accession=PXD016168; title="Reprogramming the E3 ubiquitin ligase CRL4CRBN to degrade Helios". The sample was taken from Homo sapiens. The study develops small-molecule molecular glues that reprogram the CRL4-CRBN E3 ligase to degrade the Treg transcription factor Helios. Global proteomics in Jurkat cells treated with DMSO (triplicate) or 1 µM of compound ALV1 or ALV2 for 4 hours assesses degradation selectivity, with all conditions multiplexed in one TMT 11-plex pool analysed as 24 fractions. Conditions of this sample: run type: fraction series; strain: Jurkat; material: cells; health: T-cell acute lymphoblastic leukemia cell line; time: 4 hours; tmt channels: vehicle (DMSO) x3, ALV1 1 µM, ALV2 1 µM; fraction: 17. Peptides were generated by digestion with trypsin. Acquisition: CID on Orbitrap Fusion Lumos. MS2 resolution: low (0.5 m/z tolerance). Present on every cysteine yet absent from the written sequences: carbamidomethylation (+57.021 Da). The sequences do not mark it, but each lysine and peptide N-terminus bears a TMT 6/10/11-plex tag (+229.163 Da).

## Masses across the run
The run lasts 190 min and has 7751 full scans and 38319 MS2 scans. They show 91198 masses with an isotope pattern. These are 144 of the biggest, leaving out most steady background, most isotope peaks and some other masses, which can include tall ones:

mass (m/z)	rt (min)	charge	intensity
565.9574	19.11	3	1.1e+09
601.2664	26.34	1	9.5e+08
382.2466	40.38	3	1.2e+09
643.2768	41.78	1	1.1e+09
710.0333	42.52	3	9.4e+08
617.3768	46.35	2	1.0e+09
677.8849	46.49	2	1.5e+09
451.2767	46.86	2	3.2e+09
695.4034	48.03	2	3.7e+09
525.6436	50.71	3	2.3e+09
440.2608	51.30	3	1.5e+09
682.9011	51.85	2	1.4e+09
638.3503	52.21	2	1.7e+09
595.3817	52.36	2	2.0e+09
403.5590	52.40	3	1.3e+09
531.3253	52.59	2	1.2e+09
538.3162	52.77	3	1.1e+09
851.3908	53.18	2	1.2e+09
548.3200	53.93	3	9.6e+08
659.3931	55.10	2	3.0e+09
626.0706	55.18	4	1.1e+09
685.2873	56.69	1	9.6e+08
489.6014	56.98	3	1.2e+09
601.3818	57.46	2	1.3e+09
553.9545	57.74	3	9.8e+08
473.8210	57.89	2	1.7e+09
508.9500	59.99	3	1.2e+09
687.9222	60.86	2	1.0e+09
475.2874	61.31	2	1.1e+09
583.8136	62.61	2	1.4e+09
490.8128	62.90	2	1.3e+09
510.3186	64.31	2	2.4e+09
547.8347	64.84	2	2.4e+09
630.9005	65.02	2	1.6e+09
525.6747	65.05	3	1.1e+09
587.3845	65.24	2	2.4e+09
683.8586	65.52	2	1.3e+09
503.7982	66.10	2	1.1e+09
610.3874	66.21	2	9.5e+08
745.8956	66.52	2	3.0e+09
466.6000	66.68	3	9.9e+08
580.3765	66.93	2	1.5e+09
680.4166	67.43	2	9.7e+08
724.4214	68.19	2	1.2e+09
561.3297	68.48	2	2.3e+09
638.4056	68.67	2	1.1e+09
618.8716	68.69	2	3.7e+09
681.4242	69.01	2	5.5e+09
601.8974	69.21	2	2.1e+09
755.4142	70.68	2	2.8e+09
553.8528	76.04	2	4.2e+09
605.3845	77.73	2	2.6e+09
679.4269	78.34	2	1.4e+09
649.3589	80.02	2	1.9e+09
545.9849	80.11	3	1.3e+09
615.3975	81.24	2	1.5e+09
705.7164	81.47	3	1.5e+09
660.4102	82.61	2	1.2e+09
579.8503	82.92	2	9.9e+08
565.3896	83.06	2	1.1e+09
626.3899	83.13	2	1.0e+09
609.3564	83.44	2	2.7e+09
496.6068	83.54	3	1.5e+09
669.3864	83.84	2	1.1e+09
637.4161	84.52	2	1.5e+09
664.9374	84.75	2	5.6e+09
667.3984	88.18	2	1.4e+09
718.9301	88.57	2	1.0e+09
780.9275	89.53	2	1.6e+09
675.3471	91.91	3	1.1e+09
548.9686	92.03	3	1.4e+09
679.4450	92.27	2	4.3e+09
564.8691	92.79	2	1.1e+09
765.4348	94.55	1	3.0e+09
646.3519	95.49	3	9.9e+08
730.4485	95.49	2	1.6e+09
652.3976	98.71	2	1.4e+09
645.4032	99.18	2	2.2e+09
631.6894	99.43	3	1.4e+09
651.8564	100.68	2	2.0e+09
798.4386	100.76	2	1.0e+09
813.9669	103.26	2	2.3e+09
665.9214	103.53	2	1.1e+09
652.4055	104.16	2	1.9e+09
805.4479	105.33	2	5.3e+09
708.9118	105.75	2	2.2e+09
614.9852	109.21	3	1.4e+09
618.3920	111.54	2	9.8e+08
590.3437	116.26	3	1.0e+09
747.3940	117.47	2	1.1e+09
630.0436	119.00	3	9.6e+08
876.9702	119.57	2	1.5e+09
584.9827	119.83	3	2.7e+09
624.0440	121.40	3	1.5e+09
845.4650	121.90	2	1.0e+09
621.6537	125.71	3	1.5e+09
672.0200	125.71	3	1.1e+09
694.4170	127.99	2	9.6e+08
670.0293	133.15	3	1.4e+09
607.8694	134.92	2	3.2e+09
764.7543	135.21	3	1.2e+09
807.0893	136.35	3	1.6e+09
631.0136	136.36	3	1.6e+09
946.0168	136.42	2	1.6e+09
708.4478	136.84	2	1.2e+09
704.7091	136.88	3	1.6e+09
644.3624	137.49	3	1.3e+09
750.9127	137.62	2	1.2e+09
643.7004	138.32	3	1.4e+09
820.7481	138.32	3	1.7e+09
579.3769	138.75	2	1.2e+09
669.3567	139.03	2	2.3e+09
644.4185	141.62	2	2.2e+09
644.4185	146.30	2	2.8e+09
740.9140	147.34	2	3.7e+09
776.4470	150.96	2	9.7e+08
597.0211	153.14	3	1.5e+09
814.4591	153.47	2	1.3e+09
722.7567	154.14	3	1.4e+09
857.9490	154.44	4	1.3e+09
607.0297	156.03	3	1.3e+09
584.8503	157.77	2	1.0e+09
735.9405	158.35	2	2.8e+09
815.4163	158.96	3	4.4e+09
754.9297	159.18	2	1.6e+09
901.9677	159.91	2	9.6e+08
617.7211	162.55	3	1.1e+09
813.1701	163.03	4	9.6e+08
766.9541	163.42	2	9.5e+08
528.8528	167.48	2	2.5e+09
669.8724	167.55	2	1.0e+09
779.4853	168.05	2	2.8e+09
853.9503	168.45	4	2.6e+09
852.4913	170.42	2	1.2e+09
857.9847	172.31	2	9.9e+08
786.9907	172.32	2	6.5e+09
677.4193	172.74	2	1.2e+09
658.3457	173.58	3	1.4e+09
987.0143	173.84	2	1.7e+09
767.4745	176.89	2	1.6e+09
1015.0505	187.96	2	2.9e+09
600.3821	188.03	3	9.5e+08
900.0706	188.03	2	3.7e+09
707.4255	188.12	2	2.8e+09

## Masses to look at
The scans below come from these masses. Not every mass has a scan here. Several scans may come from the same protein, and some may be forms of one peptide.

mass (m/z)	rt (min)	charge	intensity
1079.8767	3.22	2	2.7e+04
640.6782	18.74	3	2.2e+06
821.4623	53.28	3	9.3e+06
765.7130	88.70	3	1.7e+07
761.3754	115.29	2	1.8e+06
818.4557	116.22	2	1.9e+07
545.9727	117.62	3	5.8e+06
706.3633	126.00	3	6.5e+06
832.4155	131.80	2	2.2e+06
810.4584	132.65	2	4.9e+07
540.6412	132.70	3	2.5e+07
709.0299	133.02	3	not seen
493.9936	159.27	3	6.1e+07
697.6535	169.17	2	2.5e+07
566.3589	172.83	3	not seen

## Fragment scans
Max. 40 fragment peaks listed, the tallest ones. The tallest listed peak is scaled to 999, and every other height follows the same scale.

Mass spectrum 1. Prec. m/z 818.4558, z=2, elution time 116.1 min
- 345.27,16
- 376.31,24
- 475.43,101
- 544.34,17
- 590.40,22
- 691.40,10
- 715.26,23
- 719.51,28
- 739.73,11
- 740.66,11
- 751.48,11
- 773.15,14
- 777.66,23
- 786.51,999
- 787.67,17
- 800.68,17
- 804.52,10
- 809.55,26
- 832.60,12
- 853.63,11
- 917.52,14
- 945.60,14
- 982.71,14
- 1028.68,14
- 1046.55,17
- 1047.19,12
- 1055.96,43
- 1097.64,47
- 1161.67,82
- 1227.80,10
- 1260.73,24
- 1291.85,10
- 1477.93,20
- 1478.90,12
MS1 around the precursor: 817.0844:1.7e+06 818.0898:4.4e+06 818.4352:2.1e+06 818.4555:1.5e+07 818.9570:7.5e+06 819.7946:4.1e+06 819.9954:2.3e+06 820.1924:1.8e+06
Candidates, best first:
* DAQM(+15.99)LIEDVK: 0.99
Peak annotations:
- 345.27,16 = b1
- 376.31,24 = y1
- 475.43,101 = y2
- 544.34,17 = b3
- 590.40,22 = y3
- 691.40,10 = b4
- 715.26,23 = ?
- 719.51,28 = y4
- 739.73,11 = ?
- 740.66,11 = ?
- 751.48,11 = ?
- 773.15,14 = ?
- 777.66,23 = ?
- 786.51,999 = b5-H2O
- 787.67,17 = b5-H2O 13C
- 800.68,17 = ?
- 804.52,10 = ?
- 809.55,26 = precursor-H2O 2+
- 832.60,12 = ?
- 853.63,11 = ?
- 917.52,14 = b6
- 945.60,14 = ?
- 982.71,14 = ?
- 1028.68,14 = ?
- 1046.55,17 = b7
- 1047.19,12 = ?
- 1055.96,43 = ?
- 1097.64,47 = ?
- 1161.67,82 = b8
- 1227.80,10 = ?
- 1260.73,24 = b9
- 1291.85,10 = ?
- 1477.93,20 = ?
- 1478.90,12 = ?

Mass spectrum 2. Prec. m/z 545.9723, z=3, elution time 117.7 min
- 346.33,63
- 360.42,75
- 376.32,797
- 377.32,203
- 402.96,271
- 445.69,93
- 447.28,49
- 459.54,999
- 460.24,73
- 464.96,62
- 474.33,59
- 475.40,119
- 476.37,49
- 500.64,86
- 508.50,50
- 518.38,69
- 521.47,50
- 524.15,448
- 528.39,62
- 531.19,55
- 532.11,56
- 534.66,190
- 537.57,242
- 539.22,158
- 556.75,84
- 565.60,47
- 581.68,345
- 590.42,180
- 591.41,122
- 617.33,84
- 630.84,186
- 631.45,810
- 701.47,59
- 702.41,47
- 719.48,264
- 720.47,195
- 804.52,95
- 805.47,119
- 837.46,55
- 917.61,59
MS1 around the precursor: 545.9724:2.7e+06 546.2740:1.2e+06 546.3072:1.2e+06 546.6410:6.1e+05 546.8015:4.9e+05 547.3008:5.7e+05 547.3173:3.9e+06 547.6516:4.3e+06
The same neutral mass as scan 1, in a different charge state, but 2 min later. Recurring here: that scan's b6, y1, y2, y3 and y4.
Candidates, best first:
* DAQM(+15.99)LIEDVK: 0.99
Peak annotations:
- 346.33,63 = ?
- 360.42,75 = y4 2+
- 376.32,797 = y1
- 377.32,203 = y1 13C
- 402.96,271 = b5 2+
- 445.69,93 = ?
- 447.28,49 = ?
- 459.54,999 = b6 2+
- 460.24,73 = ?
- 464.96,62 = ?
- 474.33,59 = ?
- 475.40,119 = y2
- 476.37,49 = y2 13C
- 500.64,86 = ?
- 508.50,50 = ?
- 518.38,69 = ?
- 521.47,50 = ?
- 524.15,448 = b7 2+
- 528.39,62 = ?
- 531.19,55 = ?
- 532.11,56 = ?
- 534.66,190 = ?
- 537.57,242 = ?
- 539.22,158 = ?
- 556.75,84 = ?
- 565.60,47 = ?
- 581.68,345 = b8 2+
- 590.42,180 = y3
- 591.41,122 = ?
- 617.33,84 = ?
- 630.84,186 = b9 2+
- 631.45,810 = ?
- 701.47,59 = y4-H2O
- 702.41,47 = ?
- 719.48,264 = y4
- 720.47,195 = ?
- 804.52,95 = b5
- 805.47,119 = ?
- 837.46,55 = ?
- 917.61,59 = b6

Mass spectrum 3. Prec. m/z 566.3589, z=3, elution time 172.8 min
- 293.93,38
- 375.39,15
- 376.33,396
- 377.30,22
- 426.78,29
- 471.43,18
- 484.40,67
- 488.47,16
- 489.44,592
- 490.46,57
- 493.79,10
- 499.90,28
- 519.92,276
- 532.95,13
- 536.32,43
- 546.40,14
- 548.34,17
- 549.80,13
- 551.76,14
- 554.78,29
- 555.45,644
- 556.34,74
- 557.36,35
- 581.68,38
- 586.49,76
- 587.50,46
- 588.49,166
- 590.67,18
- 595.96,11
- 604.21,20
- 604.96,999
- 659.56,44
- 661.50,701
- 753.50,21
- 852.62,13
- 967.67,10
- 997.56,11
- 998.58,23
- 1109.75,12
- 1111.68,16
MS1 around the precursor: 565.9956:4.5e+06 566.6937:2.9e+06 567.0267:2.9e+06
Candidates, best first:
* LLPAEVDAAVIK: 0.99
Peak annotations:
- 293.93,38 = ?
- 375.39,15 = ?
- 376.33,396 = y1
- 377.30,22 = y1 13C
- 426.78,29 = b6 2+
- 471.43,18 = ?
- 484.40,67 = b7 2+
- 488.47,16 = ?
- 489.44,592 = y2
- 490.46,57 = y2 13C
- 493.79,10 = ?
- 499.90,28 = ?
- 519.92,276 = b8 2+
- 532.95,13 = ?
- 536.32,43 = ?
- 546.40,14 = ?
- 548.34,17 = ?
- 549.80,13 = ?
- 551.76,14 = ?
- 554.78,29 = ?
- 555.45,644 = b9 2+
- 556.34,74 = ?
- 557.36,35 = ?
- 581.68,38 = ?
- 586.49,76 = ?
- 587.50,46 = ?
- 588.49,166 = y3
- 590.67,18 = ?
- 595.96,11 = ?
- 604.21,20 = ?
- 604.96,999 = b10 2+
- 659.56,44 = y4
- 661.50,701 = b11 2+
- 753.50,21 = b5
- 852.62,13 = b6
- 967.67,10 = b7
- 997.56,11 = ?
- 998.58,23 = ?
- 1109.75,12 = ?
- 1111.68,16 = ?

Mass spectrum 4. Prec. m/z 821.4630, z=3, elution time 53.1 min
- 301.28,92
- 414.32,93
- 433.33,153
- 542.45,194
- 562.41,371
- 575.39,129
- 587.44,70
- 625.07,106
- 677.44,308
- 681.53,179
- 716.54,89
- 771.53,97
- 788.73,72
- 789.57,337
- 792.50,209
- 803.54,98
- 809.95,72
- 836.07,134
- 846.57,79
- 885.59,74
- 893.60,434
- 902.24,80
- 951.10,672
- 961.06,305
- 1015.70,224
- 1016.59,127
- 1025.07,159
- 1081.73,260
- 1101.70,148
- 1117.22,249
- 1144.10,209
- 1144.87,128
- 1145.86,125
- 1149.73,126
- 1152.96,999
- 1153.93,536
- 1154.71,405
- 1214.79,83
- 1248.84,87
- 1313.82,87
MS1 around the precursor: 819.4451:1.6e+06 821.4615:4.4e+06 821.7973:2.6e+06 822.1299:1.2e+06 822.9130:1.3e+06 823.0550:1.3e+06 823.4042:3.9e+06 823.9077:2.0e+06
Candidates, best first:
* ALQTQNSEIVKDDEGK: 0.99
Peak annotations:
- 301.28,92 = b1
- 414.32,93 = b2
- 433.33,153 = y2
- 542.45,194 = b3
- 562.41,371 = y3
- 575.39,129 = y6 2+
- 587.44,70 = ?
- 625.07,106 = y7 2+
- 677.44,308 = y4
- 681.53,179 = y8 2+
- 716.54,89 = ?
- 771.53,97 = b5
- 788.73,72 = ?
- 789.57,337 = y10 2+
- 792.50,209 = y5
- 803.54,98 = ?
- 809.95,72 = ?
- 836.07,134 = b11 2+
- 846.57,79 = y11 2+
- 885.59,74 = b6
- 893.60,434 = b12 2+
- 902.24,80 = ?
- 951.10,672 = b13 2+
- 961.06,305 = y13 2+
- 1015.70,224 = b14 2+
- 1016.59,127 = ?
- 1025.07,159 = y14 2+
- 1081.73,260 = y15 2+
- 1101.70,148 = b8
- 1117.22,249 = ?
- 1144.10,209 = ?
- 1144.87,128 = ?
- 1145.86,125 = ?
- 1149.73,126 = y6
- 1152.96,999 = ?
- 1153.93,536 = ?
- 1154.71,405 = ?
- 1214.79,83 = b9
- 1248.84,87 = y7
- 1313.82,87 = b10

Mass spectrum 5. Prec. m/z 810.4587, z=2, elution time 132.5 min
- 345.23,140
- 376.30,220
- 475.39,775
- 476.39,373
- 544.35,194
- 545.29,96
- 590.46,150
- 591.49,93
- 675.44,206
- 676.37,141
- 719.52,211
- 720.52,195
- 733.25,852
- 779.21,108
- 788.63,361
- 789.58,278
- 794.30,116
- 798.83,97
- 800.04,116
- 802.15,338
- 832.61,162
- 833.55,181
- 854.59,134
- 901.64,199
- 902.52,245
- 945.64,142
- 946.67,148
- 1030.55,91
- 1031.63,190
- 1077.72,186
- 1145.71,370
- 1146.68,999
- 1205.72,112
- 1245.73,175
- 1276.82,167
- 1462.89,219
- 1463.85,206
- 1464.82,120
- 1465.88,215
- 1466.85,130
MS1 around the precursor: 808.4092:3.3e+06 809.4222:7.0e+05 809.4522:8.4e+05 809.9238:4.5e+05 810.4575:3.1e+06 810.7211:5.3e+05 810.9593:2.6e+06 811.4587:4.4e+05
Against scan 2, this peptide measures about 15.99 Da lighter. The peaks in common include that scan's y1, y2, y3 and y4. Shifted by that mass: that scan's b5 to 788.63, b6 to 901.64.
Candidates, best first:
* DAQMLIEDVK: 0.99
Peak annotations:
- 345.23,140 = b1
- 376.30,220 = y1
- 475.39,775 = y2
- 476.39,373 = ?
- 544.35,194 = b3
- 545.29,96 = ?
- 590.46,150 = y3
- 591.49,93 = ?
- 675.44,206 = b4
- 676.37,141 = ?
- 719.52,211 = y4
- 720.52,195 = ?
- 733.25,852 = ?
- 779.21,108 = ?
- 788.63,361 = b5
- 789.58,278 = ?
- 794.30,116 = ?
- 798.83,97 = ?
- 800.04,116 = ?
- 802.15,338 = ?
- 832.61,162 = y5
- 833.55,181 = ?
- 854.59,134 = ?
- 901.64,199 = b6
- 902.52,245 = ?
- 945.64,142 = y6
- 946.67,148 = ?
- 1030.55,91 = b7
- 1031.63,190 = ?
- 1077.72,186 = ?
- 1145.71,370 = b8
- 1146.68,999 = ?
- 1205.72,112 = ?
- 1245.73,175 = ?
- 1276.82,167 = ?
- 1462.89,219 = ?
- 1463.85,206 = ?
- 1464.82,120 = ?
- 1465.88,215 = ?
- 1466.85,130 = ?

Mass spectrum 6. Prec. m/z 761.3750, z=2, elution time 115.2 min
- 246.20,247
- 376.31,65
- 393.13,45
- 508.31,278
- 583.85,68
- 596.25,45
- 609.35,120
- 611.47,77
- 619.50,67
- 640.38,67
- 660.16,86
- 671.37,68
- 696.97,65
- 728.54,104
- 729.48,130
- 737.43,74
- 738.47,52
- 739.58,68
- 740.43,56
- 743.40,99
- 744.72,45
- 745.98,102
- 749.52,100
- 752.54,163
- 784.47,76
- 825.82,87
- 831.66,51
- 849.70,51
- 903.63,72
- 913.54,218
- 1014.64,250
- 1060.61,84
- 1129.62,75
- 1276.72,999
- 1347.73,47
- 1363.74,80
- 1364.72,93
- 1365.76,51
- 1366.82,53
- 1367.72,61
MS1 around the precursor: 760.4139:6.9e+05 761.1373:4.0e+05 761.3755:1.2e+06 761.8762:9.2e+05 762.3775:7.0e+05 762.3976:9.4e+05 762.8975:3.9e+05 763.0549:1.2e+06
Candidates, best first:
* YDYLEFTDAR: 0.99
Peak annotations:
- 246.20,247 = y2
- 376.31,65 = ?
- 393.13,45 = ?
- 508.31,278 = b2
- 583.85,68 = ?
- 596.25,45 = ?
- 609.35,120 = y5
- 611.47,77 = ?
- 619.50,67 = ?
- 640.38,67 = ?
- 660.16,86 = ?
- 671.37,68 = b3
- 696.97,65 = ?
- 728.54,104 = ?
- 729.48,130 = ?
- 737.43,74 = ?
- 738.47,52 = ?
- 739.58,68 = ?
- 740.43,56 = ?
- 743.40,99 = ?
- 744.72,45 = ?
- 745.98,102 = ?
- 749.52,100 = ?
- 752.54,163 = precursor-H2O 2+
- 784.47,76 = b4
- 825.82,87 = ?
- 831.66,51 = ?
- 849.70,51 = ?
- 903.63,72 = ?
- 913.54,218 = b5
- 1014.64,250 = y8
- 1060.61,84 = b6
- 1129.62,75 = y9
- 1276.72,999 = b8
- 1347.73,47 = b9
- 1363.74,80 = ?
- 1364.72,93 = ?
- 1365.76,51 = ?
- 1366.82,53 = ?
- 1367.72,61 = ?

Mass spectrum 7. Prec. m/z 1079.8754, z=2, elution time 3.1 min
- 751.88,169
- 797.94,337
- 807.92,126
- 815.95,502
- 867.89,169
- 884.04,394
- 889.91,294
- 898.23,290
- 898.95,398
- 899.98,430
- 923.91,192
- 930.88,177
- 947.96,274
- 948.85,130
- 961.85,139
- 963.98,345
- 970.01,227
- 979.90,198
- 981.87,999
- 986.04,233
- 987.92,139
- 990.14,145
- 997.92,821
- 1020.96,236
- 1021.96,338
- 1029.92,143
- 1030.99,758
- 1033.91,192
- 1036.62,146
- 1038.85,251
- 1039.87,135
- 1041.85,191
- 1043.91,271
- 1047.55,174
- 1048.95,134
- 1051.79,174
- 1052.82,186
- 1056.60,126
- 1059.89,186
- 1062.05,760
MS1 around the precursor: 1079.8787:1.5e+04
Candidates, best first: no reliable match

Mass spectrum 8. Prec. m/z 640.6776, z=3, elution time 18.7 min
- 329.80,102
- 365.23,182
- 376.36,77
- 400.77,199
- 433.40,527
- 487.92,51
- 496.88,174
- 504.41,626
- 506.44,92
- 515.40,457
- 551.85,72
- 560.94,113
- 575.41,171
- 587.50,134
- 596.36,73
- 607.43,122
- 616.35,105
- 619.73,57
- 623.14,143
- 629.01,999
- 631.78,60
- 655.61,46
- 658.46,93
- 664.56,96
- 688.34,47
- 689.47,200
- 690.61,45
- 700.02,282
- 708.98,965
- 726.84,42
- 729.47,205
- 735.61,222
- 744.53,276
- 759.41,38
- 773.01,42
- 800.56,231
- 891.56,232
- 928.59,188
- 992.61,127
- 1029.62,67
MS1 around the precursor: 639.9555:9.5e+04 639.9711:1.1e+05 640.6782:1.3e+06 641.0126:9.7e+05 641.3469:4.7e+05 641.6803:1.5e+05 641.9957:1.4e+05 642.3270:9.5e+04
Candidates, best first: not identified

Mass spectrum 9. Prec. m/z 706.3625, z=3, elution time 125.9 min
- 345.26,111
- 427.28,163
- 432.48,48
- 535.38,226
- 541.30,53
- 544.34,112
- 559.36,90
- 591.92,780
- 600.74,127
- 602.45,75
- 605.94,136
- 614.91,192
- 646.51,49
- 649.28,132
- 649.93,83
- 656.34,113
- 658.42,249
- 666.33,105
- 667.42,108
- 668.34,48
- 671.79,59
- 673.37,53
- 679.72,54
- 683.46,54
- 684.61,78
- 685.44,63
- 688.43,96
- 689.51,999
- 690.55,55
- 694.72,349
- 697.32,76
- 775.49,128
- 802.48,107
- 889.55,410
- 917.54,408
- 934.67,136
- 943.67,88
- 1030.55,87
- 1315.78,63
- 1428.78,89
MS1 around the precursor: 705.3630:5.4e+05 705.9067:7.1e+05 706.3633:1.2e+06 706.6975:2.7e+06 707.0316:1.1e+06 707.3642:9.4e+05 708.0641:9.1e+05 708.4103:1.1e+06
Candidates, best first:
* ESISENPTLDLPCSIGR: 0.99
Peak annotations:
- 345.26,111 = y3
- 427.28,163 = ?
- 432.48,48 = y4
- 535.38,226 = b8-H2O 2+
- 541.30,53 = b3-H2O
- 544.34,112 = b8 2+
- 559.36,90 = b3
- 591.92,780 = b9-H2O 2+
- 600.74,127 = b9 2+
- 602.45,75 = ?
- 605.94,136 = y11-H2O 2+
- 614.91,192 = y11 2+
- 646.51,49 = b4
- 649.28,132 = b10-H2O 2+
- 649.93,83 = ?
- 656.34,113 = ?
- 658.42,249 = b10 2+
- 666.33,105 = ?
- 667.42,108 = ?
- 668.34,48 = ?
- 671.79,59 = y12 2+
- 673.37,53 = ?
- 679.72,54 = ?
- 683.46,54 = ?
- 684.61,78 = ?
- 685.44,63 = ?
- 688.43,96 = ?
- 689.51,999 = y6
- 690.55,55 = y6 13C
- 694.72,349 = ?
- 697.32,76 = ?
- 775.49,128 = b5
- 802.48,107 = y7
- 889.55,410 = b6
- 917.54,408 = y8
- 934.67,136 = b15-H2O 2+
- 943.67,88 = b15 2+
- 1030.55,87 = y9
- 1315.78,63 = b10
- 1428.78,89 = b11

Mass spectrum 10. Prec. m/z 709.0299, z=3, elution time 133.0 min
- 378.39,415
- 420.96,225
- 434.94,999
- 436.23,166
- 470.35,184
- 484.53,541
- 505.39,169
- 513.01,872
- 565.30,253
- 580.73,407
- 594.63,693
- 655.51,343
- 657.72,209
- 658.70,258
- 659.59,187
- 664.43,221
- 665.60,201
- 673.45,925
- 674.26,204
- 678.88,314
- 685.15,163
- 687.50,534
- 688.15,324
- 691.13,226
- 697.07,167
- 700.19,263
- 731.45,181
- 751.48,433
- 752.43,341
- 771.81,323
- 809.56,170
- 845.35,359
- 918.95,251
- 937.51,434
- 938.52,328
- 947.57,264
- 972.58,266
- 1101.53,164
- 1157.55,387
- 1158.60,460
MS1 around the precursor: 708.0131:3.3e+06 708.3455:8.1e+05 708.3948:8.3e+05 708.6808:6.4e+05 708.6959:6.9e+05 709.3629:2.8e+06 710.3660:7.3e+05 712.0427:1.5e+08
Candidates, best first:
* TAHSELVGYWSVEFGGR with an M+1 precursor: 0.99
Peak annotations:
- 378.39,415 = b5 2+
- 420.96,225 = ?
- 434.94,999 = b6 2+
- 436.23,166 = y4
- 470.35,184 = ?
- 484.53,541 = b7 2+
- 505.39,169 = ?
- 513.01,872 = b8 2+
- 565.30,253 = y5
- 580.73,407 = ?
- 594.63,693 = b9 2+
- 655.51,343 = ?
- 657.72,209 = ?
- 658.70,258 = ?
- 659.59,187 = ?
- 664.43,221 = y6
- 665.60,201 = ?
- 673.45,925 = ?
- 674.26,204 = ?
- 678.88,314 = ?
- 685.15,163 = ?
- 687.50,534 = b10 2+
- 688.15,324 = ?
- 691.13,226 = ?
- 697.07,167 = ?
- 700.19,263 = ?
- 731.45,181 = ?
- 751.48,433 = y7
- 752.43,341 = ?
- 771.81,323 = ?
- 809.56,170 = ?
- 845.35,359 = b13 2+
- 918.95,251 = b14 2+
- 937.51,434 = y8
- 938.52,328 = y8 13C
- 947.57,264 = ?
- 972.58,266 = ?
- 1101.53,164 = ?
- 1157.55,387 = y10
- 1158.60,460 = ?

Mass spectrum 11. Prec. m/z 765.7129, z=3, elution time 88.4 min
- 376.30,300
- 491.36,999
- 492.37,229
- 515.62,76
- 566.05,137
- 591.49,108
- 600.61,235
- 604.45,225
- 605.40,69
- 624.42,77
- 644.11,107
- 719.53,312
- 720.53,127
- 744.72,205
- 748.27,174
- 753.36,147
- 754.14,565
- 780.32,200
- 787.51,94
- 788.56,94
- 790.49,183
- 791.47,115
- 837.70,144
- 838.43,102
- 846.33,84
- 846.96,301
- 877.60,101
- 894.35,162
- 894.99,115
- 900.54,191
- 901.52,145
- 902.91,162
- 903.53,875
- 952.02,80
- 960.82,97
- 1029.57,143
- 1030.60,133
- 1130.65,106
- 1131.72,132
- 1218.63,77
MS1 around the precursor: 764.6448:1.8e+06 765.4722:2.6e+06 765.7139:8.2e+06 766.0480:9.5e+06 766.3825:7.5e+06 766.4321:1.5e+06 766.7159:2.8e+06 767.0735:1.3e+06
Candidates, best first:
* CYAYIETSSNSADIDK: 0.99
Peak annotations:
- 376.30,300 = y1
- 491.36,999 = y2
- 492.37,229 = y2 13C
- 515.62,76 = b6 2+
- 566.05,137 = ?
- 591.49,108 = ?
- 600.61,235 = ?
- 604.45,225 = y3
- 605.40,69 = y3 13C
- 624.42,77 = b3
- 644.11,107 = ?
- 719.53,312 = y4
- 720.53,127 = y4 13C
- 744.72,205 = ?
- 748.27,174 = ?
- 753.36,147 = b11 2+
- 754.14,565 = ?
- 780.32,200 = ?
- 787.51,94 = b4
- 788.56,94 = ?
- 790.49,183 = y5
- 791.47,115 = y5 13C
- 837.70,144 = ?
- 838.43,102 = ?
- 846.33,84 = b13 2+
- 846.96,301 = ?
- 877.60,101 = y6
- 894.35,162 = ?
- 894.99,115 = ?
- 900.54,191 = b5
- 901.52,145 = ?
- 902.91,162 = b14 2+
- 903.53,875 = ?
- 952.02,80 = ?
- 960.82,97 = b15 2+
- 1029.57,143 = b6
- 1030.60,133 = ?
- 1130.65,106 = b7
- 1131.72,132 = ?
- 1218.63,77 = ?

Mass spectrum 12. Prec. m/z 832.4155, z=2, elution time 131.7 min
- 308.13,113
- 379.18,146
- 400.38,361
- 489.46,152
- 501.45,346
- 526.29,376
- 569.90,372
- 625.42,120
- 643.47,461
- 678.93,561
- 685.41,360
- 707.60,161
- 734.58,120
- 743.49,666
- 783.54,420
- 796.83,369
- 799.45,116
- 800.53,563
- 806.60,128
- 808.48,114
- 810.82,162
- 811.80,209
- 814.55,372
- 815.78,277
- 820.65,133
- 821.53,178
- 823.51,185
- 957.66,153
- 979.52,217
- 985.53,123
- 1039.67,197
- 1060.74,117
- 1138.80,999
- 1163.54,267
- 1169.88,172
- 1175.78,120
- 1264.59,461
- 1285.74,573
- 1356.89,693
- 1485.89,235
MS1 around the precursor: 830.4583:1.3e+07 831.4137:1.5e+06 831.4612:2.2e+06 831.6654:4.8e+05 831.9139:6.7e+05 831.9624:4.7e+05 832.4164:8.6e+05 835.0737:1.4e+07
Candidates, best first:
* AVTPSPEQVFAEC: 0.99
Peak annotations:
- 308.13,113 = y2
- 379.18,146 = y3
- 400.38,361 = b2
- 489.46,152 = ?
- 501.45,346 = b3
- 526.29,376 = y4
- 569.90,372 = ?
- 625.42,120 = y5
- 643.47,461 = ?
- 678.93,561 = ?
- 685.41,360 = b5
- 707.60,161 = ?
- 734.58,120 = ?
- 743.49,666 = ?
- 783.54,420 = ?
- 796.83,369 = ?
- 799.45,116 = ?
- 800.53,563 = ?
- 806.60,128 = ?
- 808.48,114 = ?
- 810.82,162 = ?
- 811.80,209 = ?
- 814.55,372 = ?
- 815.78,277 = ?
- 820.65,133 = ?
- 821.53,178 = ?
- 823.51,185 = precursor-H2O 2+
- 957.66,153 = ?
- 979.52,217 = y8
- 985.53,123 = ?
- 1039.67,197 = b8
- 1060.74,117 = ?
- 1138.80,999 = b9
- 1163.54,267 = y10
- 1169.88,172 = ?
- 1175.78,120 = ?
- 1264.59,461 = y11
- 1285.74,573 = b10
- 1356.89,693 = b11
- 1485.89,235 = b12

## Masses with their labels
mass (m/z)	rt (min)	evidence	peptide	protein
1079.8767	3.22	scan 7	unknown	-
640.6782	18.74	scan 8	unknown	-
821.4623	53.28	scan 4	ALQTQNSEIVKDDEGK	MTF2
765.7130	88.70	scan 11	CYAYIETSSNSADIDK	ZZEF1
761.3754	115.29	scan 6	YDYLEFTDAR	ZZEF1
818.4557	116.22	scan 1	DAQM(+15.99)LIEDVK	SUPT6H
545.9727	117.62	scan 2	DAQM(+15.99)LIEDVK	SUPT6H
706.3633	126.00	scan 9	ESISENPTLDLPCSIGR	MTF2
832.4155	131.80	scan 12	AVTPSPEQVFAEC	ZZEF1
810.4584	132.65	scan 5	DAQMLIEDVK	SUPT6H
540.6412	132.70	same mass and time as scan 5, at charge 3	DAQMLIEDVK	SUPT6H
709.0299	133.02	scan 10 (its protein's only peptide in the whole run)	TAHSELVGYWSVEFGGR with an M+1 precursor	NIPSNAP3A (rests on one peptide)
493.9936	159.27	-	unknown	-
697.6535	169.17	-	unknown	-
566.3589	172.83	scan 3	LLPAEVDAAVIK	ZZEF1

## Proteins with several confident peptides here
- Scans 3, 6, 11 and 12: 4 peptides of Zinc finger ZZ-type and EF-hand domain-containing protein 1 (ZZEF1, O43149). These scans cover residues 252-267, 1135-1144, 2072-2084 and 2147-2158 of its 2961 residues.
- Scans 4 and 9: 2 peptides of Metal-response element-binding transcription factor 2 (MTF2, Q9Y483). These scans cover residues 425-441 and 507-522 of its 593 residues.